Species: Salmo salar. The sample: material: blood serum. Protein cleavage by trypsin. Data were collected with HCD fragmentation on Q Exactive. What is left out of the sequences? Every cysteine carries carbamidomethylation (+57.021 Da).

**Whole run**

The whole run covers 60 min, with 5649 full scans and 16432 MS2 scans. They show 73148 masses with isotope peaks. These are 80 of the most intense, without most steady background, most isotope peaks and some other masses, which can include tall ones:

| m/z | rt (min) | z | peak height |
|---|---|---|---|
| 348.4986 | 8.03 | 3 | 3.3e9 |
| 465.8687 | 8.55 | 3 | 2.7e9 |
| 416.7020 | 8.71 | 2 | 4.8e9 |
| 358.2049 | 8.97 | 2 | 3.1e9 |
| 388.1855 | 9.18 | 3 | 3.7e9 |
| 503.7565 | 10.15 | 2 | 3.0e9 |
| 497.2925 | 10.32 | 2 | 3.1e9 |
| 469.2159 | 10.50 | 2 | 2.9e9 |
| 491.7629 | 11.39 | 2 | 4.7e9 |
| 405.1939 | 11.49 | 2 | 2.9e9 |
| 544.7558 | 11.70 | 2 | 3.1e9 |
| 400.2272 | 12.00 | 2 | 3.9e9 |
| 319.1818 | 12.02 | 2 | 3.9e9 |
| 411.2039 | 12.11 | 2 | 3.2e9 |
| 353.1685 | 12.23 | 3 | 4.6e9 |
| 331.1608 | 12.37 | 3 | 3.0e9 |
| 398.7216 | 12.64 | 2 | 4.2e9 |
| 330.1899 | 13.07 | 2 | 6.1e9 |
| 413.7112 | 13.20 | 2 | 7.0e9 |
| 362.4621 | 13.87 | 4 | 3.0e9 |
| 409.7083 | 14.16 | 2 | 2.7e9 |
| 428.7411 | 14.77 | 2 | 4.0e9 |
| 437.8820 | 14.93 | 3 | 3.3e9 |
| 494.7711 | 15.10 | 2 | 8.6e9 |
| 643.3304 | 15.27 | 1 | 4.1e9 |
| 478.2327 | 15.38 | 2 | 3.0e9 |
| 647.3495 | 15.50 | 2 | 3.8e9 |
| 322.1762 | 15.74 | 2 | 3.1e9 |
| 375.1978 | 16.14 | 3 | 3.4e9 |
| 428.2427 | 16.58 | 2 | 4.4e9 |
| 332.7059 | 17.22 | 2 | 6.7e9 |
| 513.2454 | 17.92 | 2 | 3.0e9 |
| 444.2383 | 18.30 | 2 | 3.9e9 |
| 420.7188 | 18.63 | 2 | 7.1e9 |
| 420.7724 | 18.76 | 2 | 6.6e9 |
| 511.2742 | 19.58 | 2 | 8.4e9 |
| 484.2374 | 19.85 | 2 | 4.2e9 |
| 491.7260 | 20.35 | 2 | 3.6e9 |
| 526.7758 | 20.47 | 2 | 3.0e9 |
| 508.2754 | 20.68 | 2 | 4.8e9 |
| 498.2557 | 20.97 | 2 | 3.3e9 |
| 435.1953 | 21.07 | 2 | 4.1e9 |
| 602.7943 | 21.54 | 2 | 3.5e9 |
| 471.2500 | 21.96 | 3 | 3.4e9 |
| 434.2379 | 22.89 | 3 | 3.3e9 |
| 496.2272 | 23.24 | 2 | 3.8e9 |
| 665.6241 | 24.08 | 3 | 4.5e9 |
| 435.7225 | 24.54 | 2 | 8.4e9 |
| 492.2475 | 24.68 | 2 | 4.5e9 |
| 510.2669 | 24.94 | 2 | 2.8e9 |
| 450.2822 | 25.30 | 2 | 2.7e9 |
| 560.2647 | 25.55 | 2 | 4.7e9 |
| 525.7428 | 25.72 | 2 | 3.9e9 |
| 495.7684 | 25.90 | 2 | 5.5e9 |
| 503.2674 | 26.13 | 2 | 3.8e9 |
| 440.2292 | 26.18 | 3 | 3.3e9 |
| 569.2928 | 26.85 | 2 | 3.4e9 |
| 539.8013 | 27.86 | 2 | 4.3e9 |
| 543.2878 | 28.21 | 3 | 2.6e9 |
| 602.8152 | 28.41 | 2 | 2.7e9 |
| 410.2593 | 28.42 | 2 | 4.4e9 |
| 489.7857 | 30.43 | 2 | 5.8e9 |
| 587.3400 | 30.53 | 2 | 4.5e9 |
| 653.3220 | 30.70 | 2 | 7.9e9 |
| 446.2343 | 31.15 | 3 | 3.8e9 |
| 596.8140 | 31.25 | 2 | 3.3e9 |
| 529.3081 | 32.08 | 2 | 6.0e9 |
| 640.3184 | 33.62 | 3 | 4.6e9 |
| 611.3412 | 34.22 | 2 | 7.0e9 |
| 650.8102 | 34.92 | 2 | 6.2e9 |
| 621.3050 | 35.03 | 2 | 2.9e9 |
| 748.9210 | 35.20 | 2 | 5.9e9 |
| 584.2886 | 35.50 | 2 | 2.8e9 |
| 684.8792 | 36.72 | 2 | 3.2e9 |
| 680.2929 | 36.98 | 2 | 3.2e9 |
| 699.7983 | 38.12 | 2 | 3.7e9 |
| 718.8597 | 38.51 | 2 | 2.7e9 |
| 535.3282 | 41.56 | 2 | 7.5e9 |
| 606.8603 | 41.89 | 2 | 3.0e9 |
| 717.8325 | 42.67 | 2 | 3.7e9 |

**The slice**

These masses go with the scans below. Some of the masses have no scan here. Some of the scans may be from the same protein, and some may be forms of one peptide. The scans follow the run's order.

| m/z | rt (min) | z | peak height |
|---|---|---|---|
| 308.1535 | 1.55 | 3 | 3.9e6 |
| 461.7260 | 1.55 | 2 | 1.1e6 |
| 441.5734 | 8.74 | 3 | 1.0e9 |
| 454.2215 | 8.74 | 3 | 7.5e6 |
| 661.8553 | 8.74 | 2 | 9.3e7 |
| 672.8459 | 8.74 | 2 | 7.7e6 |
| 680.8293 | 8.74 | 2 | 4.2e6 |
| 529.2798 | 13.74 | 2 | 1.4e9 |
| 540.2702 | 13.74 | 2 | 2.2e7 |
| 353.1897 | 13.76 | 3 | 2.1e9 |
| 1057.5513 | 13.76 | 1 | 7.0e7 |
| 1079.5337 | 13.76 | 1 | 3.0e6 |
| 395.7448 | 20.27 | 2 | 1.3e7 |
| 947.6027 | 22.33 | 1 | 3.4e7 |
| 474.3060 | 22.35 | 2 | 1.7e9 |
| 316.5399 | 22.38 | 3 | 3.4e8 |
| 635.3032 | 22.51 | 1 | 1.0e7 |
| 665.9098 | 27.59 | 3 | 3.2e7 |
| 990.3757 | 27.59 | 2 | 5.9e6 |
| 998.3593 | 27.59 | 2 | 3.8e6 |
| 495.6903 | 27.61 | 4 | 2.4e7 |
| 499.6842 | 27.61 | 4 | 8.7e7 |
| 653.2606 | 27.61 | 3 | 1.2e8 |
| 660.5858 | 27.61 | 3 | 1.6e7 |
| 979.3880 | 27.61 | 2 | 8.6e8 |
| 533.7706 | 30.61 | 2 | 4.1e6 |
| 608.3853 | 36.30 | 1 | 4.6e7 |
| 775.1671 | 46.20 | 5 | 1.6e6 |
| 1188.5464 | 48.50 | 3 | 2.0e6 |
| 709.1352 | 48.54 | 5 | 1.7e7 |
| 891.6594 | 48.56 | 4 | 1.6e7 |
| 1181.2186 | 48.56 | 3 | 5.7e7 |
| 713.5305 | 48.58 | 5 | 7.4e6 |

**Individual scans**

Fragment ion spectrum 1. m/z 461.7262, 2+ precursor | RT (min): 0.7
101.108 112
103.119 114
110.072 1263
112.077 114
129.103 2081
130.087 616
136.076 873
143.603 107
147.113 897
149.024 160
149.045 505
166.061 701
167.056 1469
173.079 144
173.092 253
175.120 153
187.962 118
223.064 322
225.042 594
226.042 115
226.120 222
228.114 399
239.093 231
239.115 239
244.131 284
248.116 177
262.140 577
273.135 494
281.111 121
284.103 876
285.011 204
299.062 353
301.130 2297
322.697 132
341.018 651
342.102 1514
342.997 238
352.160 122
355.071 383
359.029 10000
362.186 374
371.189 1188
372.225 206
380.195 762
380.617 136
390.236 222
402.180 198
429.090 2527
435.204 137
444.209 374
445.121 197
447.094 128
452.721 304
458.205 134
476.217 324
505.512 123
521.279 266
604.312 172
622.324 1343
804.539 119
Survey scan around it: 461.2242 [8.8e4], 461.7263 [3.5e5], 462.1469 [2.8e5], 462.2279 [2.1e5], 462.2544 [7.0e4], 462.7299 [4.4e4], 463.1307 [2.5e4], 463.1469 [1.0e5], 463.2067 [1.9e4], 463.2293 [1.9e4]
First choice: YHTMKDK
Probability: 99%
Protein: Albumin 2 (alb2, Q03156)
Explained peaks: 147.113 [y1 +K], 262.140 [y2 +D], 390.236 [y3 +K], 521.279 [y4 +M], 622.324 [y5 +T], 380.195 [y6^2 +H], 301.130 [b2 +YH], 402.180 [b3 +T], 129.103 [y1-H2O], 130.087 [y1-NH3], 244.131 [y2-H2O], 372.225 [y3-H2O], 604.312 [y5-H2O], 371.189 [y6-H2O^2], 273.135 [a2], 452.721 [precursor-H2O^2], 476.217 [TMKD internal], 101.108 [imm(K)], 110.072 [imm(H)], 136.076 [imm(Y)]

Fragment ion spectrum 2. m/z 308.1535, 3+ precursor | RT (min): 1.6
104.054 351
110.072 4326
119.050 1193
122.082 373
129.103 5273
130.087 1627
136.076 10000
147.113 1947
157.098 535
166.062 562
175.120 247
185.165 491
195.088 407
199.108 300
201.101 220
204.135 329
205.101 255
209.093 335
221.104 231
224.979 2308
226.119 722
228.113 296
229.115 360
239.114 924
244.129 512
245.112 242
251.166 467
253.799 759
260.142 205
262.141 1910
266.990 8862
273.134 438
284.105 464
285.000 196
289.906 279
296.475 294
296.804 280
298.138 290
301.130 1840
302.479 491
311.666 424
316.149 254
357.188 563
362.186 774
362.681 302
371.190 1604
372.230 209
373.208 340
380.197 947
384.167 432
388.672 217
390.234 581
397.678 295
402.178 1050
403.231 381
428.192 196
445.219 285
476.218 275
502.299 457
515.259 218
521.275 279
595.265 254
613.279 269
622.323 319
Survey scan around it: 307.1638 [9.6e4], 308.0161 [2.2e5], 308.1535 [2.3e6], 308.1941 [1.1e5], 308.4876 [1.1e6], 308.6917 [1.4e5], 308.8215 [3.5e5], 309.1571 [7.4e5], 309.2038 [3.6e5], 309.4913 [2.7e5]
The same neutral mass as scan 1, in a different charge state. Shared peaks include scan 1's b2, b3, y1, y2, y3, y4, y5 and y6^2.
First choice: YHTMKDK
Probability: 99%
Protein: Albumin 2 (alb2, Q03156)
Explained peaks: 147.113 [y1 +K], 262.141 [y2 +D], 390.234 [y3 +K], 521.275 [y4 +M], 622.323 [y5 +T], 311.666 [y5^2], 380.197 [y6^2 +H], 253.799 [y6^3], 301.130 [b2 +YH], 402.178 [b3 +T], 388.672 [b6^2 +MKD], 129.103 [y1-H2O], 130.087 [y1-NH3], 244.129 [y2-H2O], 245.112 [y2-NH3], 372.230 [y3-H2O], 373.208 [y3-NH3], 371.190 [y6-H2O^2], 384.167 [b3-H2O], 273.134 [a2], 302.479 [precursor-NH3^3], 221.104 [HT-H2O internal], 239.114 [HT internal], 260.142 [MK internal], 476.218 [TMKD internal], 104.054 [imm(M)], 110.072 [imm(H)], 136.076 [imm(Y)]

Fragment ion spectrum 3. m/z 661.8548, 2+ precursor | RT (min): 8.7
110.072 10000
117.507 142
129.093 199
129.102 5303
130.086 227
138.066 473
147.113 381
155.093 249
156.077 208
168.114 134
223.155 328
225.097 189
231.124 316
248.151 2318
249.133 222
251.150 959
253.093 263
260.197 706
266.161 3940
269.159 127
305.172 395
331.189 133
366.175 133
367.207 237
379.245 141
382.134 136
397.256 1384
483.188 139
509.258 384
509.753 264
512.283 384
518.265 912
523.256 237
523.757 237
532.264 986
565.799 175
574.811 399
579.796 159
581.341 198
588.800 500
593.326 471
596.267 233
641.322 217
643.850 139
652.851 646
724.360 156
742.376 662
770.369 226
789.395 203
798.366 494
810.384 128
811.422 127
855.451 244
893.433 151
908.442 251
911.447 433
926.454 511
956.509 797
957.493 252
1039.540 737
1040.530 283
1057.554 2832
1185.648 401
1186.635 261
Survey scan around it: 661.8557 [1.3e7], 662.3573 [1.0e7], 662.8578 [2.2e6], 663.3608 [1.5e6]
First choice: HKTTITEDHLK
Probability: 99%
Protein: Albumin 2 (alb2, Q03156) (or a close relative)
Explained peaks: 147.113 [y1 +K], 260.197 [y2 +L], 397.256 [y3 +H], 512.283 [y4 +D], 641.322 [y5 +E], 742.376 [y6 +T], 855.451 [y7 +I], 956.509 [y8 +T], 1057.554 [y9 +T], 1185.648 [y10 +K], 593.326 [y10^2], 266.161 [b2 +HK], 367.207 [b3 +T], 581.341 [b5 +TI], 811.422 [b7 +TE], 926.454 [b8 +D], 532.264 [b9^2 +H], 588.800 [b10^2 +L], 129.102 [y1-H2O], 130.086 [y1-NH3], 379.245 [y3-H2O], 724.360 [y6-H2O], 1039.540 [y9-H2O], 1040.530 [y9-NH3], 248.151 [b2-H2O], 249.133 [b2-NH3], 908.442 [b8-H2O], 523.256 [b9-H2O^2], 523.757 [b9-NH3^2], 579.796 [b10-H2O^2], 652.851 [precursor-H2O^2], 223.155 [HL-CO internal], 225.097 [DH-CO internal], 251.150 [HL internal], 253.093 [DH internal], 366.175 [DHL internal], 382.134 [EDH internal], 110.072 [imm(H)]

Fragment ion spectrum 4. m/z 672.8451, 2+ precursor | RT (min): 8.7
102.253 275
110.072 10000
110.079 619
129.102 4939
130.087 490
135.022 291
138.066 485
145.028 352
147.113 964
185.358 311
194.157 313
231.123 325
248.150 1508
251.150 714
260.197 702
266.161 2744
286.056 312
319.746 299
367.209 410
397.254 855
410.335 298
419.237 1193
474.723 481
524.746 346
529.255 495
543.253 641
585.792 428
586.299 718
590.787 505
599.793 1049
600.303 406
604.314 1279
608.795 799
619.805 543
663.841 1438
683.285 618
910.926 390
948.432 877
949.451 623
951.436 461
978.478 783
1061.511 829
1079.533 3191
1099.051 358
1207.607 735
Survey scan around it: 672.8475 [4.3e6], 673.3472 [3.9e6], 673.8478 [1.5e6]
Compared with scan 3, this peptide measures about 21.98 Da heavier. The peaks in common include that scan's b2, b3, y1, y2 and y3. Moved by the same mass, divided by the ion's charge: that scan's b8 to 948.432, b9^2 to 543.253, b10^2 to 599.793, y8 to 978.478, y9 to 1079.533.
First choice: HKTTITEDHLK, carrying a sodium ion in place of a proton (+21.982 Da) at an undetermined site
Probability: 90%
Protein: Albumin 2 (alb2, Q03156) (or a close relative)
Explained peaks: 147.113 [y1 +K], 260.197 [y2 +L], 397.254 [y3 +H], 978.478 [y8], 1079.533 [y9 +T], 1207.607 [y10 +K], 604.314 [y10^2], 266.161 [b2 +HK], 367.209 [b3 +T], 948.432 [b8], 474.723 [b8^2], 543.253 [b9^2 +H], 599.793 [b10^2 +L], 129.102 [y1-H2O], 130.087 [y1-NH3], 1061.511 [y9-H2O], 248.150 [b2-H2O], 590.787 [b10-H2O^2], 663.841 [precursor-H2O^2], 251.150 [HL internal], 110.072 [imm(H)]

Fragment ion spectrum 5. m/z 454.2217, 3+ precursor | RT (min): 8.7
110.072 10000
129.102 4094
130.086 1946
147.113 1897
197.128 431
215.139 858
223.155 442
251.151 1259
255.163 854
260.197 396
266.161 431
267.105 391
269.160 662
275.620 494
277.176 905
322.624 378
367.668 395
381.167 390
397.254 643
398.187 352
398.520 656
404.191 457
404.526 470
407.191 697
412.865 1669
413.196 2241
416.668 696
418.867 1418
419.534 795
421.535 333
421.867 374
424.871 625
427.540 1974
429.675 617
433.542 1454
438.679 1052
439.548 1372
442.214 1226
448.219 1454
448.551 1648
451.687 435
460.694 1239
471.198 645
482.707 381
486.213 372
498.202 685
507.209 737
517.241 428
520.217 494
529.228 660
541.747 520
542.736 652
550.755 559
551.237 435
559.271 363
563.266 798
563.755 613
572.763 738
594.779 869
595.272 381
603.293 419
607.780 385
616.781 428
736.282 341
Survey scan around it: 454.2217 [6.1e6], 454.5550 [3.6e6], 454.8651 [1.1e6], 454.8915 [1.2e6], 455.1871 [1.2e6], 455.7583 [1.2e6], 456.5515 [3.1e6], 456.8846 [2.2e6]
Against scan 3, the neutral mass is about 37.95 Da heavier. Shared peaks include that scan's b2, y1, y2 and y3. Moved by the same mass, divided by the ion's charge: scan 3's b9^2 to 551.237, b10^2 to 607.780.
First choice: HKTTITEDHLK plus a calcium ion in place of two protons (+37.947 Da), site not determined
Probability: 90%
Protein: Albumin 2 (alb2, Q03156) (or a close relative)
Explained peaks: 147.113 [y1 +K], 260.197 [y2 +L], 397.254 [y3 +H], 275.620 [y4^2 +D(+37.95)], 266.161 [b2 +HK], 482.707 [b8^2], 551.237 [b9^2 +H], 607.780 [b10^2 +L], 129.102 [y1-H2O], 130.086 [y1-NH3], 267.105 [y4-NH3^2], 603.293 [y10-H2O^2], 448.219 [precursor-H2O^3], 448.551 [precursor-NH3^3], 110.072 [imm(H)]

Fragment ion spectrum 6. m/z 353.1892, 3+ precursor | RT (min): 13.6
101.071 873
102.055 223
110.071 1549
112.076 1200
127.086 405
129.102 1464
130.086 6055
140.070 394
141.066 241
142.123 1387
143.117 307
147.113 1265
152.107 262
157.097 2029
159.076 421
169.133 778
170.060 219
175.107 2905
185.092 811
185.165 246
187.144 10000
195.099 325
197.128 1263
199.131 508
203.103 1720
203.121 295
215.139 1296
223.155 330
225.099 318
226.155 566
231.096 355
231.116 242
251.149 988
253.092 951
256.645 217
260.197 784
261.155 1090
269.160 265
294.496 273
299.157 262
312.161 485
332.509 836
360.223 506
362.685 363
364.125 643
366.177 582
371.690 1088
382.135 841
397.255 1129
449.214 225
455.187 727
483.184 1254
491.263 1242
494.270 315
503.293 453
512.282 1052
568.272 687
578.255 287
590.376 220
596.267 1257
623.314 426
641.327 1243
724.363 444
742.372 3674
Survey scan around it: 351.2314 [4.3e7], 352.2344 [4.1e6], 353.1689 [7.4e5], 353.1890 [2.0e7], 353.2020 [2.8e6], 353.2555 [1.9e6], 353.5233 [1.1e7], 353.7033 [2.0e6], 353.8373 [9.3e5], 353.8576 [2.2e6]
Relative to scan 3, this peptide measures about 265.15 Da lighter. Shared peaks include that scan's y1, y2, y3, y4, y5 and y6.
First choice: TTITEDHLK
Probability: 99%
Protein: Albumin 2 (alb2, Q03156) (or a close relative)
Explained peaks: 147.113 [y1 +K], 260.197 [y2 +L], 397.255 [y3 +H], 199.131 [y3^2], 512.282 [y4 +D], 256.645 [y4^2], 641.327 [y5 +E], 742.372 [y6 +T], 371.690 [y6^2], 203.103 [b2 +TT], 129.102 [y1-H2O], 130.086 [y1-NH3], 494.270 [y4-H2O], 623.314 [y5-H2O], 312.161 [y5-H2O^2], 724.363 [y6-H2O], 362.685 [y6-H2O^2], 185.092 [b2-H2O], 175.107 [a2], 187.144 [TI-CO internal], 197.128 [TI-H2O internal], 215.139 [TI internal], 223.155 [HL-CO internal], 225.099 [DH-CO internal], 231.096 [TE internal], 251.149 [HL internal], 253.092 [DH internal], 364.125 [EDH-H2O internal], 366.177 [DHL internal], 382.135 [EDH internal], 483.184 [TEDH internal], 102.055 [imm(E)], 110.071 [imm(H)]

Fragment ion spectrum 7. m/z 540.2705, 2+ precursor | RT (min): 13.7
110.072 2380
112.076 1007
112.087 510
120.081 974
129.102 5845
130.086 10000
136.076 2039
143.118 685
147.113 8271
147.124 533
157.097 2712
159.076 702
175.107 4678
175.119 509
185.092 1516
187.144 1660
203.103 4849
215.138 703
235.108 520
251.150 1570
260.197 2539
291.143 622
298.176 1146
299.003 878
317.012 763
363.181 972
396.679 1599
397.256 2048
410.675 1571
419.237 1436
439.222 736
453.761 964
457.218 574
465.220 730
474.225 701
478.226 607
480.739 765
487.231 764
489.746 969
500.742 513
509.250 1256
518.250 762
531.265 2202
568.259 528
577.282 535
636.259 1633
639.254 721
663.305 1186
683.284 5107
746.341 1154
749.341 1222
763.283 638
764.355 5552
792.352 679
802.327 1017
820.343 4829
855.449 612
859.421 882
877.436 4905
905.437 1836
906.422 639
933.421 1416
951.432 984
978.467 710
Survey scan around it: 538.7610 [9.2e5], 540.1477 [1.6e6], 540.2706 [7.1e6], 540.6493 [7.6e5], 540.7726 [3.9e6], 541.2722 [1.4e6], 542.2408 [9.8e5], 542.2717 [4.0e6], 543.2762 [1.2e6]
Relative to scan 6, this peptide measures about 21.98 Da heavier. Recurring here: scan 6's b2, y1, y2 and y3. Shifted by that mass: that scan's y5 to 663.305, y6 to 764.355.
First choice: TTITEDHLK + a sodium ion in place of a proton (+21.982 Da) (site open)
Probability: 90%
Protein: Albumin 2 (alb2, Q03156) (or a close relative)
Explained peaks: 147.113 [y1 +K], 260.197 [y2 +L], 397.256 [y3 +H], 663.305 [y5 +E(+21.98)D], 764.355 [y6 +T], 877.436 [y7 +I], 439.222 [y7^2], 489.746 [y8^2 +T], 203.103 [b2 +TT], 568.259 [b5 +ITE(+21.98)], 683.284 [b6 +D], 820.343 [b7 +H], 410.675 [b7^2], 933.421 [b8 +L], 129.102 [y1-H2O], 130.086 [y1-NH3], 746.341 [y6-H2O], 859.421 [y7-H2O], 480.739 [y8-H2O^2], 185.092 [b2-H2O], 298.176 [b3-H2O], 802.327 [b7-H2O], 175.107 [a2], 792.352 [a7], 905.437 [a8], 531.265 [precursor-H2O^2], 187.144 [TI-CO internal], 215.138 [TI internal], 251.150 [HL internal], 110.072 [imm(H)]

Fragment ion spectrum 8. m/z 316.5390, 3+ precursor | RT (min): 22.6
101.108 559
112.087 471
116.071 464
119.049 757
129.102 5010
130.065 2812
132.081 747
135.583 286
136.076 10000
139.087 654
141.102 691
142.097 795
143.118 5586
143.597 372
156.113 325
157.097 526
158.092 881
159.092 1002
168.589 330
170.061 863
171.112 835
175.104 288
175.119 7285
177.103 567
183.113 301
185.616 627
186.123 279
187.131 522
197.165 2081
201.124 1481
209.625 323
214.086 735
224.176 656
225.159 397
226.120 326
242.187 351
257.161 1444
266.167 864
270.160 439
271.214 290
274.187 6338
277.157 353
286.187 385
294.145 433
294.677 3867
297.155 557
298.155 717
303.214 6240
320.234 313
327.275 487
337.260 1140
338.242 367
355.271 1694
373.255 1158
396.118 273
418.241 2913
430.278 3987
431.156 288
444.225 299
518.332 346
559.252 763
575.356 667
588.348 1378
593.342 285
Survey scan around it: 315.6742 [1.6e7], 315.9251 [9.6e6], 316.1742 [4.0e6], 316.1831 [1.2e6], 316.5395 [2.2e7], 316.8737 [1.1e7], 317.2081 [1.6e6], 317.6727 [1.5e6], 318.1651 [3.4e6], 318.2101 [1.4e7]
First choice: KLLYGVVR
Probability: 99%
Protein: Albumin 2 (alb2, Q03156) (or a close relative)
Explained peaks: 175.119 [y1 +R], 274.187 [y2 +V], 373.255 [y3 +V], 187.131 [y3^2], 430.278 [y4 +G], 593.342 [y5 +Y], 242.187 [b2 +KL], 355.271 [b3 +L], 518.332 [b4 +Y], 575.356 [b5 +G], 158.092 [y1-NH3], 257.161 [y2-NH3], 224.176 [b2-H2O], 225.159 [b2-NH3], 337.260 [b3-H2O], 338.242 [b3-NH3], 101.108 [a1], 327.275 [a3], 129.102 [GV-CO internal], 157.097 [GV internal], 277.157 [LY internal], 112.087 [imm(R-NH3)], 136.076 [imm(Y)]
Probably mixed in: KWEDIGLDKR, 4+, precursor 315.67. Ions: 303.214 [y2], 418.241 [y3], 444.225 [b3], 559.252 [b4], 588.348 [y5]

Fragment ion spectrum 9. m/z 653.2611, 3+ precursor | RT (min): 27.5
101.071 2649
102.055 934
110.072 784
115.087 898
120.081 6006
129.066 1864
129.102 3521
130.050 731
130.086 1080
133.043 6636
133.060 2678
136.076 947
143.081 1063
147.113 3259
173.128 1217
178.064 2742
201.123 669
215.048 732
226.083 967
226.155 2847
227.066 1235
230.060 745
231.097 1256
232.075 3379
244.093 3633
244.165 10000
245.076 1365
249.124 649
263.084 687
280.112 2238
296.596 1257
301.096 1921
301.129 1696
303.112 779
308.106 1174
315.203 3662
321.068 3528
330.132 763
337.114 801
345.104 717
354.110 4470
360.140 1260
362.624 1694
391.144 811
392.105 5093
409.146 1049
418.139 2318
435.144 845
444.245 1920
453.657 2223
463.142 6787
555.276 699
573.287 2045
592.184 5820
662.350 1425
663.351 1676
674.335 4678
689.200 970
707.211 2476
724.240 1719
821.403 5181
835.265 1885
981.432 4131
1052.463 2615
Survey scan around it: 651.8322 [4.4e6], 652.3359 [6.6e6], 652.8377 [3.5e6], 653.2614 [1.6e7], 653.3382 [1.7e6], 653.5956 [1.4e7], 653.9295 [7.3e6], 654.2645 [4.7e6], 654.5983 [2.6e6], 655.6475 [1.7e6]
First choice: CCAAEDQAACFTEEAPK
Probability: 99%
Protein: Albumin 2 (alb2, Q03156) (or a close relative)
Explained peaks: 147.113 [y1 +K], 244.165 [y2 +P], 315.203 [y3 +A], 444.245 [y4 +E], 573.287 [y5 +E], 674.335 [y6 +T], 821.403 [y7 +F], 981.432 [y8 +C], 1052.463 [y9 +A], 321.068 [b2 +CC], 392.105 [b3 +A], 463.142 [b4 +A], 592.184 [b5 +E], 707.211 [b6 +D], 835.265 [b7 +Q], 129.102 [y1-H2O], 130.086 [y1-NH3], 226.155 [y2-H2O], 555.276 [y5-H2O], 689.200 [b6-H2O], 133.043 [a1], 435.144 [a4], 115.087 [AA-CO internal], 143.081 [AA internal], 227.066 [ED-H2O internal], 231.097 [TE internal], 232.075 [CA internal], 244.093 [DQ internal], 245.076 [ED internal], 249.124 [FT internal], 280.112 [CF-CO internal], 303.112 [CAA internal], 308.106 [CF internal], 330.132 [EEA internal], 360.140 [TEE internal], 101.071 [imm(Q)], 102.055 [imm(E)], 120.081 [imm(F)]

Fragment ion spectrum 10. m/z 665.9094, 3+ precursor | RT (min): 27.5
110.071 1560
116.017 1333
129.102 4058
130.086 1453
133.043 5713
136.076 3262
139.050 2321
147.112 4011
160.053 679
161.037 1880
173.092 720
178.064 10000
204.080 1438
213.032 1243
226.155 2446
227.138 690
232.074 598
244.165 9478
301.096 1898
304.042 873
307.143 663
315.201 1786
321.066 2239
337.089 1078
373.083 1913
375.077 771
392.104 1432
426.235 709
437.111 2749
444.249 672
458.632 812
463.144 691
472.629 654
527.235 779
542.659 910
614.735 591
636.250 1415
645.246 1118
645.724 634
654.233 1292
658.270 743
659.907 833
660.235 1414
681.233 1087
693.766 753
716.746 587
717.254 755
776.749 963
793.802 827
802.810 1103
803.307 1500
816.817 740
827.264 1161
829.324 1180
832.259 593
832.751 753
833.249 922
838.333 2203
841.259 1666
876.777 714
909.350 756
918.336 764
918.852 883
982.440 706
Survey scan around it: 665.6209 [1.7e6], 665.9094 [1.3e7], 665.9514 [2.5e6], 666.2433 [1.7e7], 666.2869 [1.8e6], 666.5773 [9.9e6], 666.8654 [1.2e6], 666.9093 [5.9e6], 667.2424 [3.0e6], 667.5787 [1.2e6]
Against scan 9, the neutral mass is about 37.94 Da heavier. Shared peaks include that scan's b2, b3, b4, y1, y2, y3 and y4.
First choice: CCAAEDQAACFTEEAPK + a calcium ion in place of two protons (+37.947 Da) (site open)
Probability: 90%
Protein: Albumin 2 (alb2, Q03156) (or a close relative)
Explained peaks: 147.112 [y1 +K], 244.165 [y2 +P], 315.201 [y3 +A], 444.249 [y4 +E], 802.810 [y14^2], 838.333 [y15^2 +A], 918.336 [y16^2 +C], 321.066 [b2 +CC], 392.104 [b3 +A], 463.144 [b4 +A], 129.102 [y1-H2O], 130.086 [y1-NH3], 226.155 [y2-H2O], 227.138 [y2-NH3], 426.235 [y4-H2O], 793.802 [y14-H2O^2], 829.324 [y15-H2O^2], 909.350 [y16-H2O^2], 133.043 [a1], 659.907 [precursor-H2O^3], 660.235 [precursor-NH3^3], 803.307 [y14^2 isotope]

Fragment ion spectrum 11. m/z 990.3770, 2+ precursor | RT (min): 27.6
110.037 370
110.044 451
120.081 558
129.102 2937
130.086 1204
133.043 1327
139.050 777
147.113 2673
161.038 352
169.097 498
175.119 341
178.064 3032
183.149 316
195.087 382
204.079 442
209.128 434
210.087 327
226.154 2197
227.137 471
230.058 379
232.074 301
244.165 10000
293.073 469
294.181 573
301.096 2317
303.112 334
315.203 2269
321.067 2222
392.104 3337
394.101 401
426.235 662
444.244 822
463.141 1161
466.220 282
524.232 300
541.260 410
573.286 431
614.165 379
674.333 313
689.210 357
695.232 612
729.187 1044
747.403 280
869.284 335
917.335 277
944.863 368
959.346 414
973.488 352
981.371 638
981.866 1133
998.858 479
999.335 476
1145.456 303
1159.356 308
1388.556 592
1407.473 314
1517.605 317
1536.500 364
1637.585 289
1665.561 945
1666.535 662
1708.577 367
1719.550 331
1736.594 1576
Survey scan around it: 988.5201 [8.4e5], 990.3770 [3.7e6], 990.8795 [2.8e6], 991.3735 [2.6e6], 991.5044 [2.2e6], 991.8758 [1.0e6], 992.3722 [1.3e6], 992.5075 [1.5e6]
Relative to scan 9, the neutral mass is about 21.98 Da heavier. Shared peaks include that scan's b3, b4, y1, y2, y3, y4, y5 and y6. Moved by the same mass: scan 9's b6 to 729.187.
First choice: CCAAEDQAACFTEEAPK and a sodium ion in place of a proton (+21.982 Da), position not fixed by the fragments
Probability: 90%
Protein: Albumin 2 (alb2, Q03156) (or a close relative)
Explained peaks: 147.113 [y1 +K], 244.165 [y2 +P], 315.203 [y3 +A], 444.244 [y4 +E], 573.286 [y5 +E], 674.333 [y6 +T], 1517.605 [y13], 321.067 [b2 +CC], 392.104 [b3 +A], 463.141 [b4 +A], 729.187 [b6 +ED(+21.98)], 999.335 [b9 +QAA], 1159.356 [b10 +C], 1407.473 [b12 +FT], 1536.500 [b13 +E], 1665.561 [b14 +E], 1736.594 [b15 +A], 129.102 [y1-H2O], 130.086 [y1-NH3], 226.154 [y2-H2O], 227.137 [y2-NH3], 426.235 [y4-H2O], 1719.550 [b15-NH3], 133.043 [a1], 293.073 [a2], 981.371 [precursor-H2O^2], 981.866 [precursor-NH3^2], 169.097 [AP internal], 204.079 [CA-CO internal], 232.074 [CA internal], 303.112 [CAA internal], 120.081 [imm(F)]

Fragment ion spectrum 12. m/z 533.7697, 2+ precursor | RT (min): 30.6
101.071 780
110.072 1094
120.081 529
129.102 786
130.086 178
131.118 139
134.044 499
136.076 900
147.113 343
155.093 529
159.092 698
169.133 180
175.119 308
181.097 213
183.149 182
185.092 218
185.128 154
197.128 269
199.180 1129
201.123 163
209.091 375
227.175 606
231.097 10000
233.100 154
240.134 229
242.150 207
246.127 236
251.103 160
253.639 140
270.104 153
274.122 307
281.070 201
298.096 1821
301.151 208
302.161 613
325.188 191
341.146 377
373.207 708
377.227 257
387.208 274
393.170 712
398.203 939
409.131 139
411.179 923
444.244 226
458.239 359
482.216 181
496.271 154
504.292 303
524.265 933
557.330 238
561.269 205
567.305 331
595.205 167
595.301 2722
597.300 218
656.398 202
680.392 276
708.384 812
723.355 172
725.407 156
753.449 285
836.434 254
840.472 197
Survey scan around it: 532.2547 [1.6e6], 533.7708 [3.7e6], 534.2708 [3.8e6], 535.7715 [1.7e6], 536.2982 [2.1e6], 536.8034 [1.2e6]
First choice: HCILAIQPD
Probability: 99%
Protein: Albumin 2 (alb2, Q03156) (or a close relative)
Explained peaks: 134.044 [y1 +D], 231.097 [y2 +P], 298.096 [b2 +HC], 411.179 [b3 +I], 524.265 [b4 +L], 595.301 [b5 +A], 708.384 [b6 +I], 836.434 [b7 +Q], 341.146 [y3-H2O], 393.170 [b3-H2O], 270.104 [a2], 496.271 [a4], 567.305 [a5], 680.392 [a6], 185.128 [LA internal], 199.180 [IL-CO internal], 227.175 [IL internal], 242.150 [IQ internal], 246.127 [CI-CO internal], 274.122 [CI internal], 387.208 [CIL internal], 458.239 [CILA internal], 101.071 [imm(Q)], 110.072 [imm(H)]

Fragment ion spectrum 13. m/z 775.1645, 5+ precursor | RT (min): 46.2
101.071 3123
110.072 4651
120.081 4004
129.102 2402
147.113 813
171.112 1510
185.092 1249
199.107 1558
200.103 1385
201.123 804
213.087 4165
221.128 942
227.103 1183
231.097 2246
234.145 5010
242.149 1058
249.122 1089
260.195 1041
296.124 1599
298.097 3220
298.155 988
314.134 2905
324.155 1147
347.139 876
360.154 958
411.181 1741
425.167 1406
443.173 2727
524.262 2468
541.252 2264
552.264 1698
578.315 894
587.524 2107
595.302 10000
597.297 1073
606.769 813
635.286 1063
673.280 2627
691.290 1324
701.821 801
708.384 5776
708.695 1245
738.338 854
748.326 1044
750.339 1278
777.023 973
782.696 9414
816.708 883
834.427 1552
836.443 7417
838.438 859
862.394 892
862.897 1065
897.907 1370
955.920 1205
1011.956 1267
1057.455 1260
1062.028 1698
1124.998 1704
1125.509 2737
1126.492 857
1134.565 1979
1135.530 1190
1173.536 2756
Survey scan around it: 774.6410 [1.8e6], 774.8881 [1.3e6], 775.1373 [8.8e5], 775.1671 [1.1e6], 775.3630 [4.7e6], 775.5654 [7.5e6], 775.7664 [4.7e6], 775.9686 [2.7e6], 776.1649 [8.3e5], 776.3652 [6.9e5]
Against scan 12, this peptide measures about 2805.26 Da heavier. Recurring here: that scan's b2, b3, b4, b5, b6 and b7.
First choice: HCILAIQPDTEFTPPELDASSFHMGPELCTKDSK
Probability: 99%
Protein: Albumin 2 (alb2, Q03156) (or a close relative)
Explained peaks: 147.113 [y1 +K], 234.145 [y2 +S], 578.315 [y5 +TKD], 738.338 [y6 +C], 701.821 [y12^2], 862.394 [y15^2 +SSF], 897.907 [y16^2 +A], 1011.956 [y18^2 +LD], 1124.998 [y20^2 +PE], 750.339 [y20^3], 1173.536 [y21^2 +P], 782.696 [y21^3], 298.097 [b2 +HC], 411.181 [b3 +I], 524.262 [b4 +L], 595.302 [b5 +A], 298.155 [b5^2], 708.384 [b6 +I], 836.443 [b7 +Q], 129.102 [y1-H2O], 171.112 [TP-CO internal], 185.092 [PD-CO internal], 199.107 [TP internal], 213.087 [PD internal], 221.128 [FT-CO internal], 227.103 [PE internal], 231.097 [TE internal], 242.149 [IQ internal], 249.122 [FT internal], 296.124 [PDT-H2O internal], 314.134 [PDT internal], 324.155 [PPE internal], 552.264 [PPELD internal], 691.290 [PDTEFT internal], 101.071 [imm(Q)], 110.072 [imm(H)], 120.081 [imm(F)], 862.897 [y15^2 isotope]

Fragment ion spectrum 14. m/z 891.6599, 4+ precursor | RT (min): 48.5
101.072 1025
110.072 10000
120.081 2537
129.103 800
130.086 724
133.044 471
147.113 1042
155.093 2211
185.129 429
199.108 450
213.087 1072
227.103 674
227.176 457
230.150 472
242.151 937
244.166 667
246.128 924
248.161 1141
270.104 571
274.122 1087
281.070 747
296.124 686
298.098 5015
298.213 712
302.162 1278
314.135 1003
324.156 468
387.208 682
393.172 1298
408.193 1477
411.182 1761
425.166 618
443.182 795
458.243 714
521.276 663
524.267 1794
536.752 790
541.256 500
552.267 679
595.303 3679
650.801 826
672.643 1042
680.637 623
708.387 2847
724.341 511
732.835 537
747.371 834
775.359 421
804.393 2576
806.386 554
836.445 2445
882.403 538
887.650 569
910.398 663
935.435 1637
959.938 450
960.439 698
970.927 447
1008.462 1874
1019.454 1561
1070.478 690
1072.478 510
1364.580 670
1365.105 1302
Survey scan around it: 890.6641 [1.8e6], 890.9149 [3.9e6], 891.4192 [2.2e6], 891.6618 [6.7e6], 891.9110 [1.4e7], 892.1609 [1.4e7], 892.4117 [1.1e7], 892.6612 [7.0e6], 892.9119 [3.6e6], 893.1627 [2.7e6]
Against scan 13, this peptide measures about 308.18 Da lighter. Shared peaks include that scan's b2, b3, b4, b5, b6, b7 and y1.
First choice: HCILAIQPDTEFTPPELDASSFHMGPELCTK with a sodium ion in place of a proton (+21.982 Da) (unlocalised)
Probability: 90%
Protein: Albumin 2 (alb2, Q03156) (or a close relative)
Explained peaks: 147.113 [y1 +K], 248.161 [y2 +T], 408.193 [y3 +C], 521.276 [y4 +L], 747.371 [y6 +PE], 804.393 [y7 +G], 935.435 [y8 +M], 536.752 [y9^2 +H], 732.835 [y13^2], 959.938 [y17^2], 1008.462 [y18^2 +P], 672.643 [y18^3], 298.098 [b2 +HC], 411.182 [b3 +I], 524.267 [b4 +L], 595.303 [b5 +A], 708.387 [b6 +I], 836.445 [b7 +Q], 650.801 [b11^2], 724.341 [b12^2 +F], 129.103 [y1-H2O], 130.086 [y1-NH3], 230.150 [y2-H2O], 393.172 [b3-H2O], 458.243 [b8-H2O^2], 270.104 [a2], 185.129 [LA internal], 199.108 [TP internal], 227.103 [PE internal], 227.176 [IL internal], 242.151 [IQ internal], 246.128 [CI-CO internal], 274.122 [CI internal], 298.213 [ILA internal], 324.156 [PPE internal], 387.208 [CIL internal], 552.267 [PPELD internal], 101.072 [imm(Q)], 110.072 [imm(H)], 120.081 [imm(F)], 133.044 [imm(C(cam))], 960.439 [y17^2 isotope]

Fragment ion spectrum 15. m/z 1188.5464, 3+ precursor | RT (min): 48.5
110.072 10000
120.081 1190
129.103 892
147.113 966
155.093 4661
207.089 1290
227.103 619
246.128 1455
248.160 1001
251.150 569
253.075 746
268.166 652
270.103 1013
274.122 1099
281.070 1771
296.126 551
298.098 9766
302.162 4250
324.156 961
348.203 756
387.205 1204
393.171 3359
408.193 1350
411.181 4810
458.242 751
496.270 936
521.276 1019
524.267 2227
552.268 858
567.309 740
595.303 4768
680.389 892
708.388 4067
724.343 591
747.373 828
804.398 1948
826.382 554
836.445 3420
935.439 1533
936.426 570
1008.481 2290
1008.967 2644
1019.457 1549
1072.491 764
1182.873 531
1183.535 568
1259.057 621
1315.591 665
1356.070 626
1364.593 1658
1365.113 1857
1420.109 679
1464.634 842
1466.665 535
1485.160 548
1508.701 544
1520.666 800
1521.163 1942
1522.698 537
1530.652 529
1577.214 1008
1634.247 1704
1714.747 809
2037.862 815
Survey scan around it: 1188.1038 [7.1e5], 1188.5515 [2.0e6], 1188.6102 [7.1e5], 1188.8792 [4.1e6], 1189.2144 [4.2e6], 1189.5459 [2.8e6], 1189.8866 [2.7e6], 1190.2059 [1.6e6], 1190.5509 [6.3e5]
Same neutral mass as scan 14, at another charge and at about the same time. A modification may sit on another residue here, which would move the fragments between the two sites. Recurring here: scan 14's b7, y1, y2, y3, y4, y6, y7 and y8.
First choice: HCILAIQPDTEFTPPELDASSFHMGPELCTK, carrying a sodium ion in place of a proton (+21.982 Da) at an undetermined site
Probability: 90%
Protein: Albumin 2 (alb2, Q03156) (or a close relative)
Explained peaks: 147.113 [y1 +K], 248.160 [y2 +T], 408.193 [y3 +C], 521.276 [y4 +L], 747.373 [y6 +PE], 804.398 [y7 +G], 935.439 [y8 +M], 1072.491 [y9 +H], 1714.747 [y15], 1019.457 [y18^2 +PPE], 1364.593 [y24^2], 1485.160 [y26^2 +IQ], 1577.214 [y28^2 +LA], 298.098 [b2 +HC], 411.181 [b3 +I], 524.267 [b4 +L], 595.303 [b5 +A], 708.388 [b6 +I], 836.445 [b7 +Q], 129.103 [y1-H2O], 1356.070 [y24-NH3^2], 1420.109 [y25-NH3^2], 393.171 [b3-H2O], 458.242 [b8-H2O^2], 1508.701 [b13-H2O], 270.103 [a2], 496.270 [a4], 567.309 [a5], 680.389 [a6], 1182.873 [precursor-NH3^3], 227.103 [PE internal], 246.128 [CI-CO internal], 274.122 [CI internal], 324.156 [PPE internal], 387.205 [CIL internal], 110.072 [imm(H)], 120.081 [imm(F)]

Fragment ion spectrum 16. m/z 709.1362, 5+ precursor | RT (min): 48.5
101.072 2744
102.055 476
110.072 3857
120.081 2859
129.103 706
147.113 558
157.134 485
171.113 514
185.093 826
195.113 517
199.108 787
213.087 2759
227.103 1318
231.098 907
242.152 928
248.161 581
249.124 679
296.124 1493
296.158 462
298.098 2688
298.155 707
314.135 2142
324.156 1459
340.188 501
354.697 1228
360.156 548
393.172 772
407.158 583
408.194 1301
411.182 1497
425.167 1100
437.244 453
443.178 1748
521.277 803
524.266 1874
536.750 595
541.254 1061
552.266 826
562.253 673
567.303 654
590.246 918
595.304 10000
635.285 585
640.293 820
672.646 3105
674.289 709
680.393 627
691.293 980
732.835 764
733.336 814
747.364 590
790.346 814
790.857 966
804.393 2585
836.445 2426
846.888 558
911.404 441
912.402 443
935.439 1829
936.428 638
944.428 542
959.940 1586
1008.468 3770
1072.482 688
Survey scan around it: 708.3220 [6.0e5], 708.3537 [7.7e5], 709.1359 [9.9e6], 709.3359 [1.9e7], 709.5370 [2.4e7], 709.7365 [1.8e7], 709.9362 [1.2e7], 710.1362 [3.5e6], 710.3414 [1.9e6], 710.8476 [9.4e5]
Relative to scan 14, the neutral mass is about 21.97 Da lighter. The peaks in common include that scan's y6, y7, y8, y9^2, y13^2, y17^2, y18^2 and y18^3.
First choice: HCILAIQPDTEFTPPELDASSFHMGPELCTK
Probability: 99%
Protein: Albumin 2 (alb2, Q03156) (or a close relative)
Explained peaks: 147.113 [y1 +K], 248.161 [y2 +T], 408.194 [y3 +C], 521.277 [y4 +L], 747.364 [y6 +PE], 804.393 [y7 +G], 935.439 [y8 +M], 536.750 [y9^2 +H], 732.835 [y13^2], 790.346 [y14^2 +D], 846.888 [y15^2 +L], 911.404 [y16^2 +E], 959.940 [y17^2 +P], 640.293 [y17^3], 1008.468 [y18^2 +P], 672.646 [y18^3], 298.098 [b2 +HC], 411.182 [b3 +I], 524.266 [b4 +L], 595.304 [b5 +A], 298.155 [b5^2], 354.697 [b6^2 +I], 836.445 [b7 +Q], 129.103 [y1-H2O], 393.172 [b3-H2O], 171.113 [TP-CO internal], 185.093 [PD-CO internal], 195.113 [PP internal], 199.108 [TP internal], 213.087 [PD internal], 227.103 [PE internal], 231.098 [TE internal], 242.152 [IQ internal], 249.124 [FT internal], 296.124 [PDT-H2O internal], 314.135 [PDT internal], 324.156 [PPE internal], 340.188 [PEL internal], 437.244 [PPEL internal], 443.178 [PDTE internal], 552.266 [PPELD internal], 590.246 [PDTEF internal], 691.293 [PDTEFT internal], 101.072 [imm(Q)], 102.055 [imm(E)], 110.072 [imm(H)], 120.081 [imm(F)], 733.336 [y13^2 isotope]

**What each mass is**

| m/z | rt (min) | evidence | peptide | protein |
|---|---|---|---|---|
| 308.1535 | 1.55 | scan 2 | YHTMKDK | alb2 |
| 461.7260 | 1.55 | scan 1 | YHTMKDK | alb2 |
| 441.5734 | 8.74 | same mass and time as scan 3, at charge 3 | HKTTITEDHLK | alb2 (or a close relative) |
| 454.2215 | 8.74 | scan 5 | HKTTITEDHLK and a calcium ion in place of two protons (+37.947 Da), position not fixed by the fragments | alb2 (or a close relative) |
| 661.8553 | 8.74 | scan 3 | HKTTITEDHLK | alb2 (or a close relative) |
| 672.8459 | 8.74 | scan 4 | HKTTITEDHLK and a sodium ion in place of a proton (+21.982 Da), position not fixed by the fragments | alb2 (or a close relative) |
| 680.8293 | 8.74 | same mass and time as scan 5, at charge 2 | HKTTITEDHLK plus a calcium ion in place of two protons (+37.947 Da), site not determined | alb2 (or a close relative) |
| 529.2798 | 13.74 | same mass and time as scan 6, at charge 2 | TTITEDHLK | alb2 (or a close relative) |
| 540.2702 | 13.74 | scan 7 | TTITEDHLK and a sodium ion in place of a proton (+21.982 Da), position not fixed by the fragments | alb2 (or a close relative) |
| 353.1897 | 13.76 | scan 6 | TTITEDHLK | alb2 (or a close relative) |
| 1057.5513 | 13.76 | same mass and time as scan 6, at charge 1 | TTITEDHLK | alb2 (or a close relative) |
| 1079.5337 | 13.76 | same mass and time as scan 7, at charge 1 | TTITEDHLK with a sodium ion in place of a proton (+21.982 Da); the site is not settled | alb2 (or a close relative) |
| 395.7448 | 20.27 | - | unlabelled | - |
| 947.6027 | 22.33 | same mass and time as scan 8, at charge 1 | KLLYGVVR | alb2 (or a close relative) |
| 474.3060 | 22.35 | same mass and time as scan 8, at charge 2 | KLLYGVVR | alb2 (or a close relative) |
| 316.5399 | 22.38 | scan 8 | KLLYGVVR | alb2 (or a close relative) |
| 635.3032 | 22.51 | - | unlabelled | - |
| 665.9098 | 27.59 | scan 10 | CCAAEDQAACFTEEAPK with a calcium ion in place of two protons (+37.947 Da); the site is not settled | alb2 (or a close relative) |
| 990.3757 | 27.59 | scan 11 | CCAAEDQAACFTEEAPK + a sodium ion in place of a proton (+21.982 Da) (site open) | alb2 (or a close relative) |
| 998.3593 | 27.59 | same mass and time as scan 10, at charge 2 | CCAAEDQAACFTEEAPK and a calcium ion in place of two protons (+37.947 Da), position not fixed by the fragments | alb2 (or a close relative) |
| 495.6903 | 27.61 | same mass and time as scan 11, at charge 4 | CCAAEDQAACFTEEAPK with a sodium ion in place of a proton (+21.982 Da) (unlocalised) | alb2 (or a close relative) |
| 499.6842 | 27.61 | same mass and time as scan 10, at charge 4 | CCAAEDQAACFTEEAPK, carrying a calcium ion in place of two protons (+37.947 Da) at an undetermined site | alb2 (or a close relative) |
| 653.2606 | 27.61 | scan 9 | CCAAEDQAACFTEEAPK | alb2 (or a close relative) |
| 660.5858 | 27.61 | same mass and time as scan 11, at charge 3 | CCAAEDQAACFTEEAPK and a sodium ion in place of a proton (+21.982 Da), position not fixed by the fragments | alb2 (or a close relative) |
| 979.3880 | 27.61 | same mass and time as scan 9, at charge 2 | CCAAEDQAACFTEEAPK | alb2 (or a close relative) |
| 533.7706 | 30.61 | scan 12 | HCILAIQPD | alb2 (or a close relative) |
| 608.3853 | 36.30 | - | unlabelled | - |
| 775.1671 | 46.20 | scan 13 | HCILAIQPDTEFTPPELDASSFHMGPELCTKDSK | alb2 (or a close relative) |
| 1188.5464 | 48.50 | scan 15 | HCILAIQPDTEFTPPELDASSFHMGPELCTK with a sodium ion in place of a proton (+21.982 Da) (unlocalised) | alb2 (or a close relative) |
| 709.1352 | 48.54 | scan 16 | HCILAIQPDTEFTPPELDASSFHMGPELCTK | alb2 (or a close relative) |
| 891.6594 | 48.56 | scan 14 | HCILAIQPDTEFTPPELDASSFHMGPELCTK, carrying a sodium ion in place of a proton (+21.982 Da) at an undetermined site | alb2 (or a close relative) |
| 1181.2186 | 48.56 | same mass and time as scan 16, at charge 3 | HCILAIQPDTEFTPPELDASSFHMGPELCTK | alb2 (or a close relative) |
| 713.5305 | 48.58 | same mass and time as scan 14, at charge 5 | HCILAIQPDTEFTPPELDASSFHMGPELCTK + a sodium ion in place of a proton (+21.982 Da) (site open) | alb2 (or a close relative) |

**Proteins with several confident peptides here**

- Scans 1, 2, 3, 4, 5, 6, 7, 8, 9, 10, 11, 12, 13, 14, 15 and 16: 8 peptides of Albumin 2 (alb2, Q03156). These scans cover residues 509-542, 550-568 and 574-597 of its 608 residues. 7 of the peptides could also come from a close relative.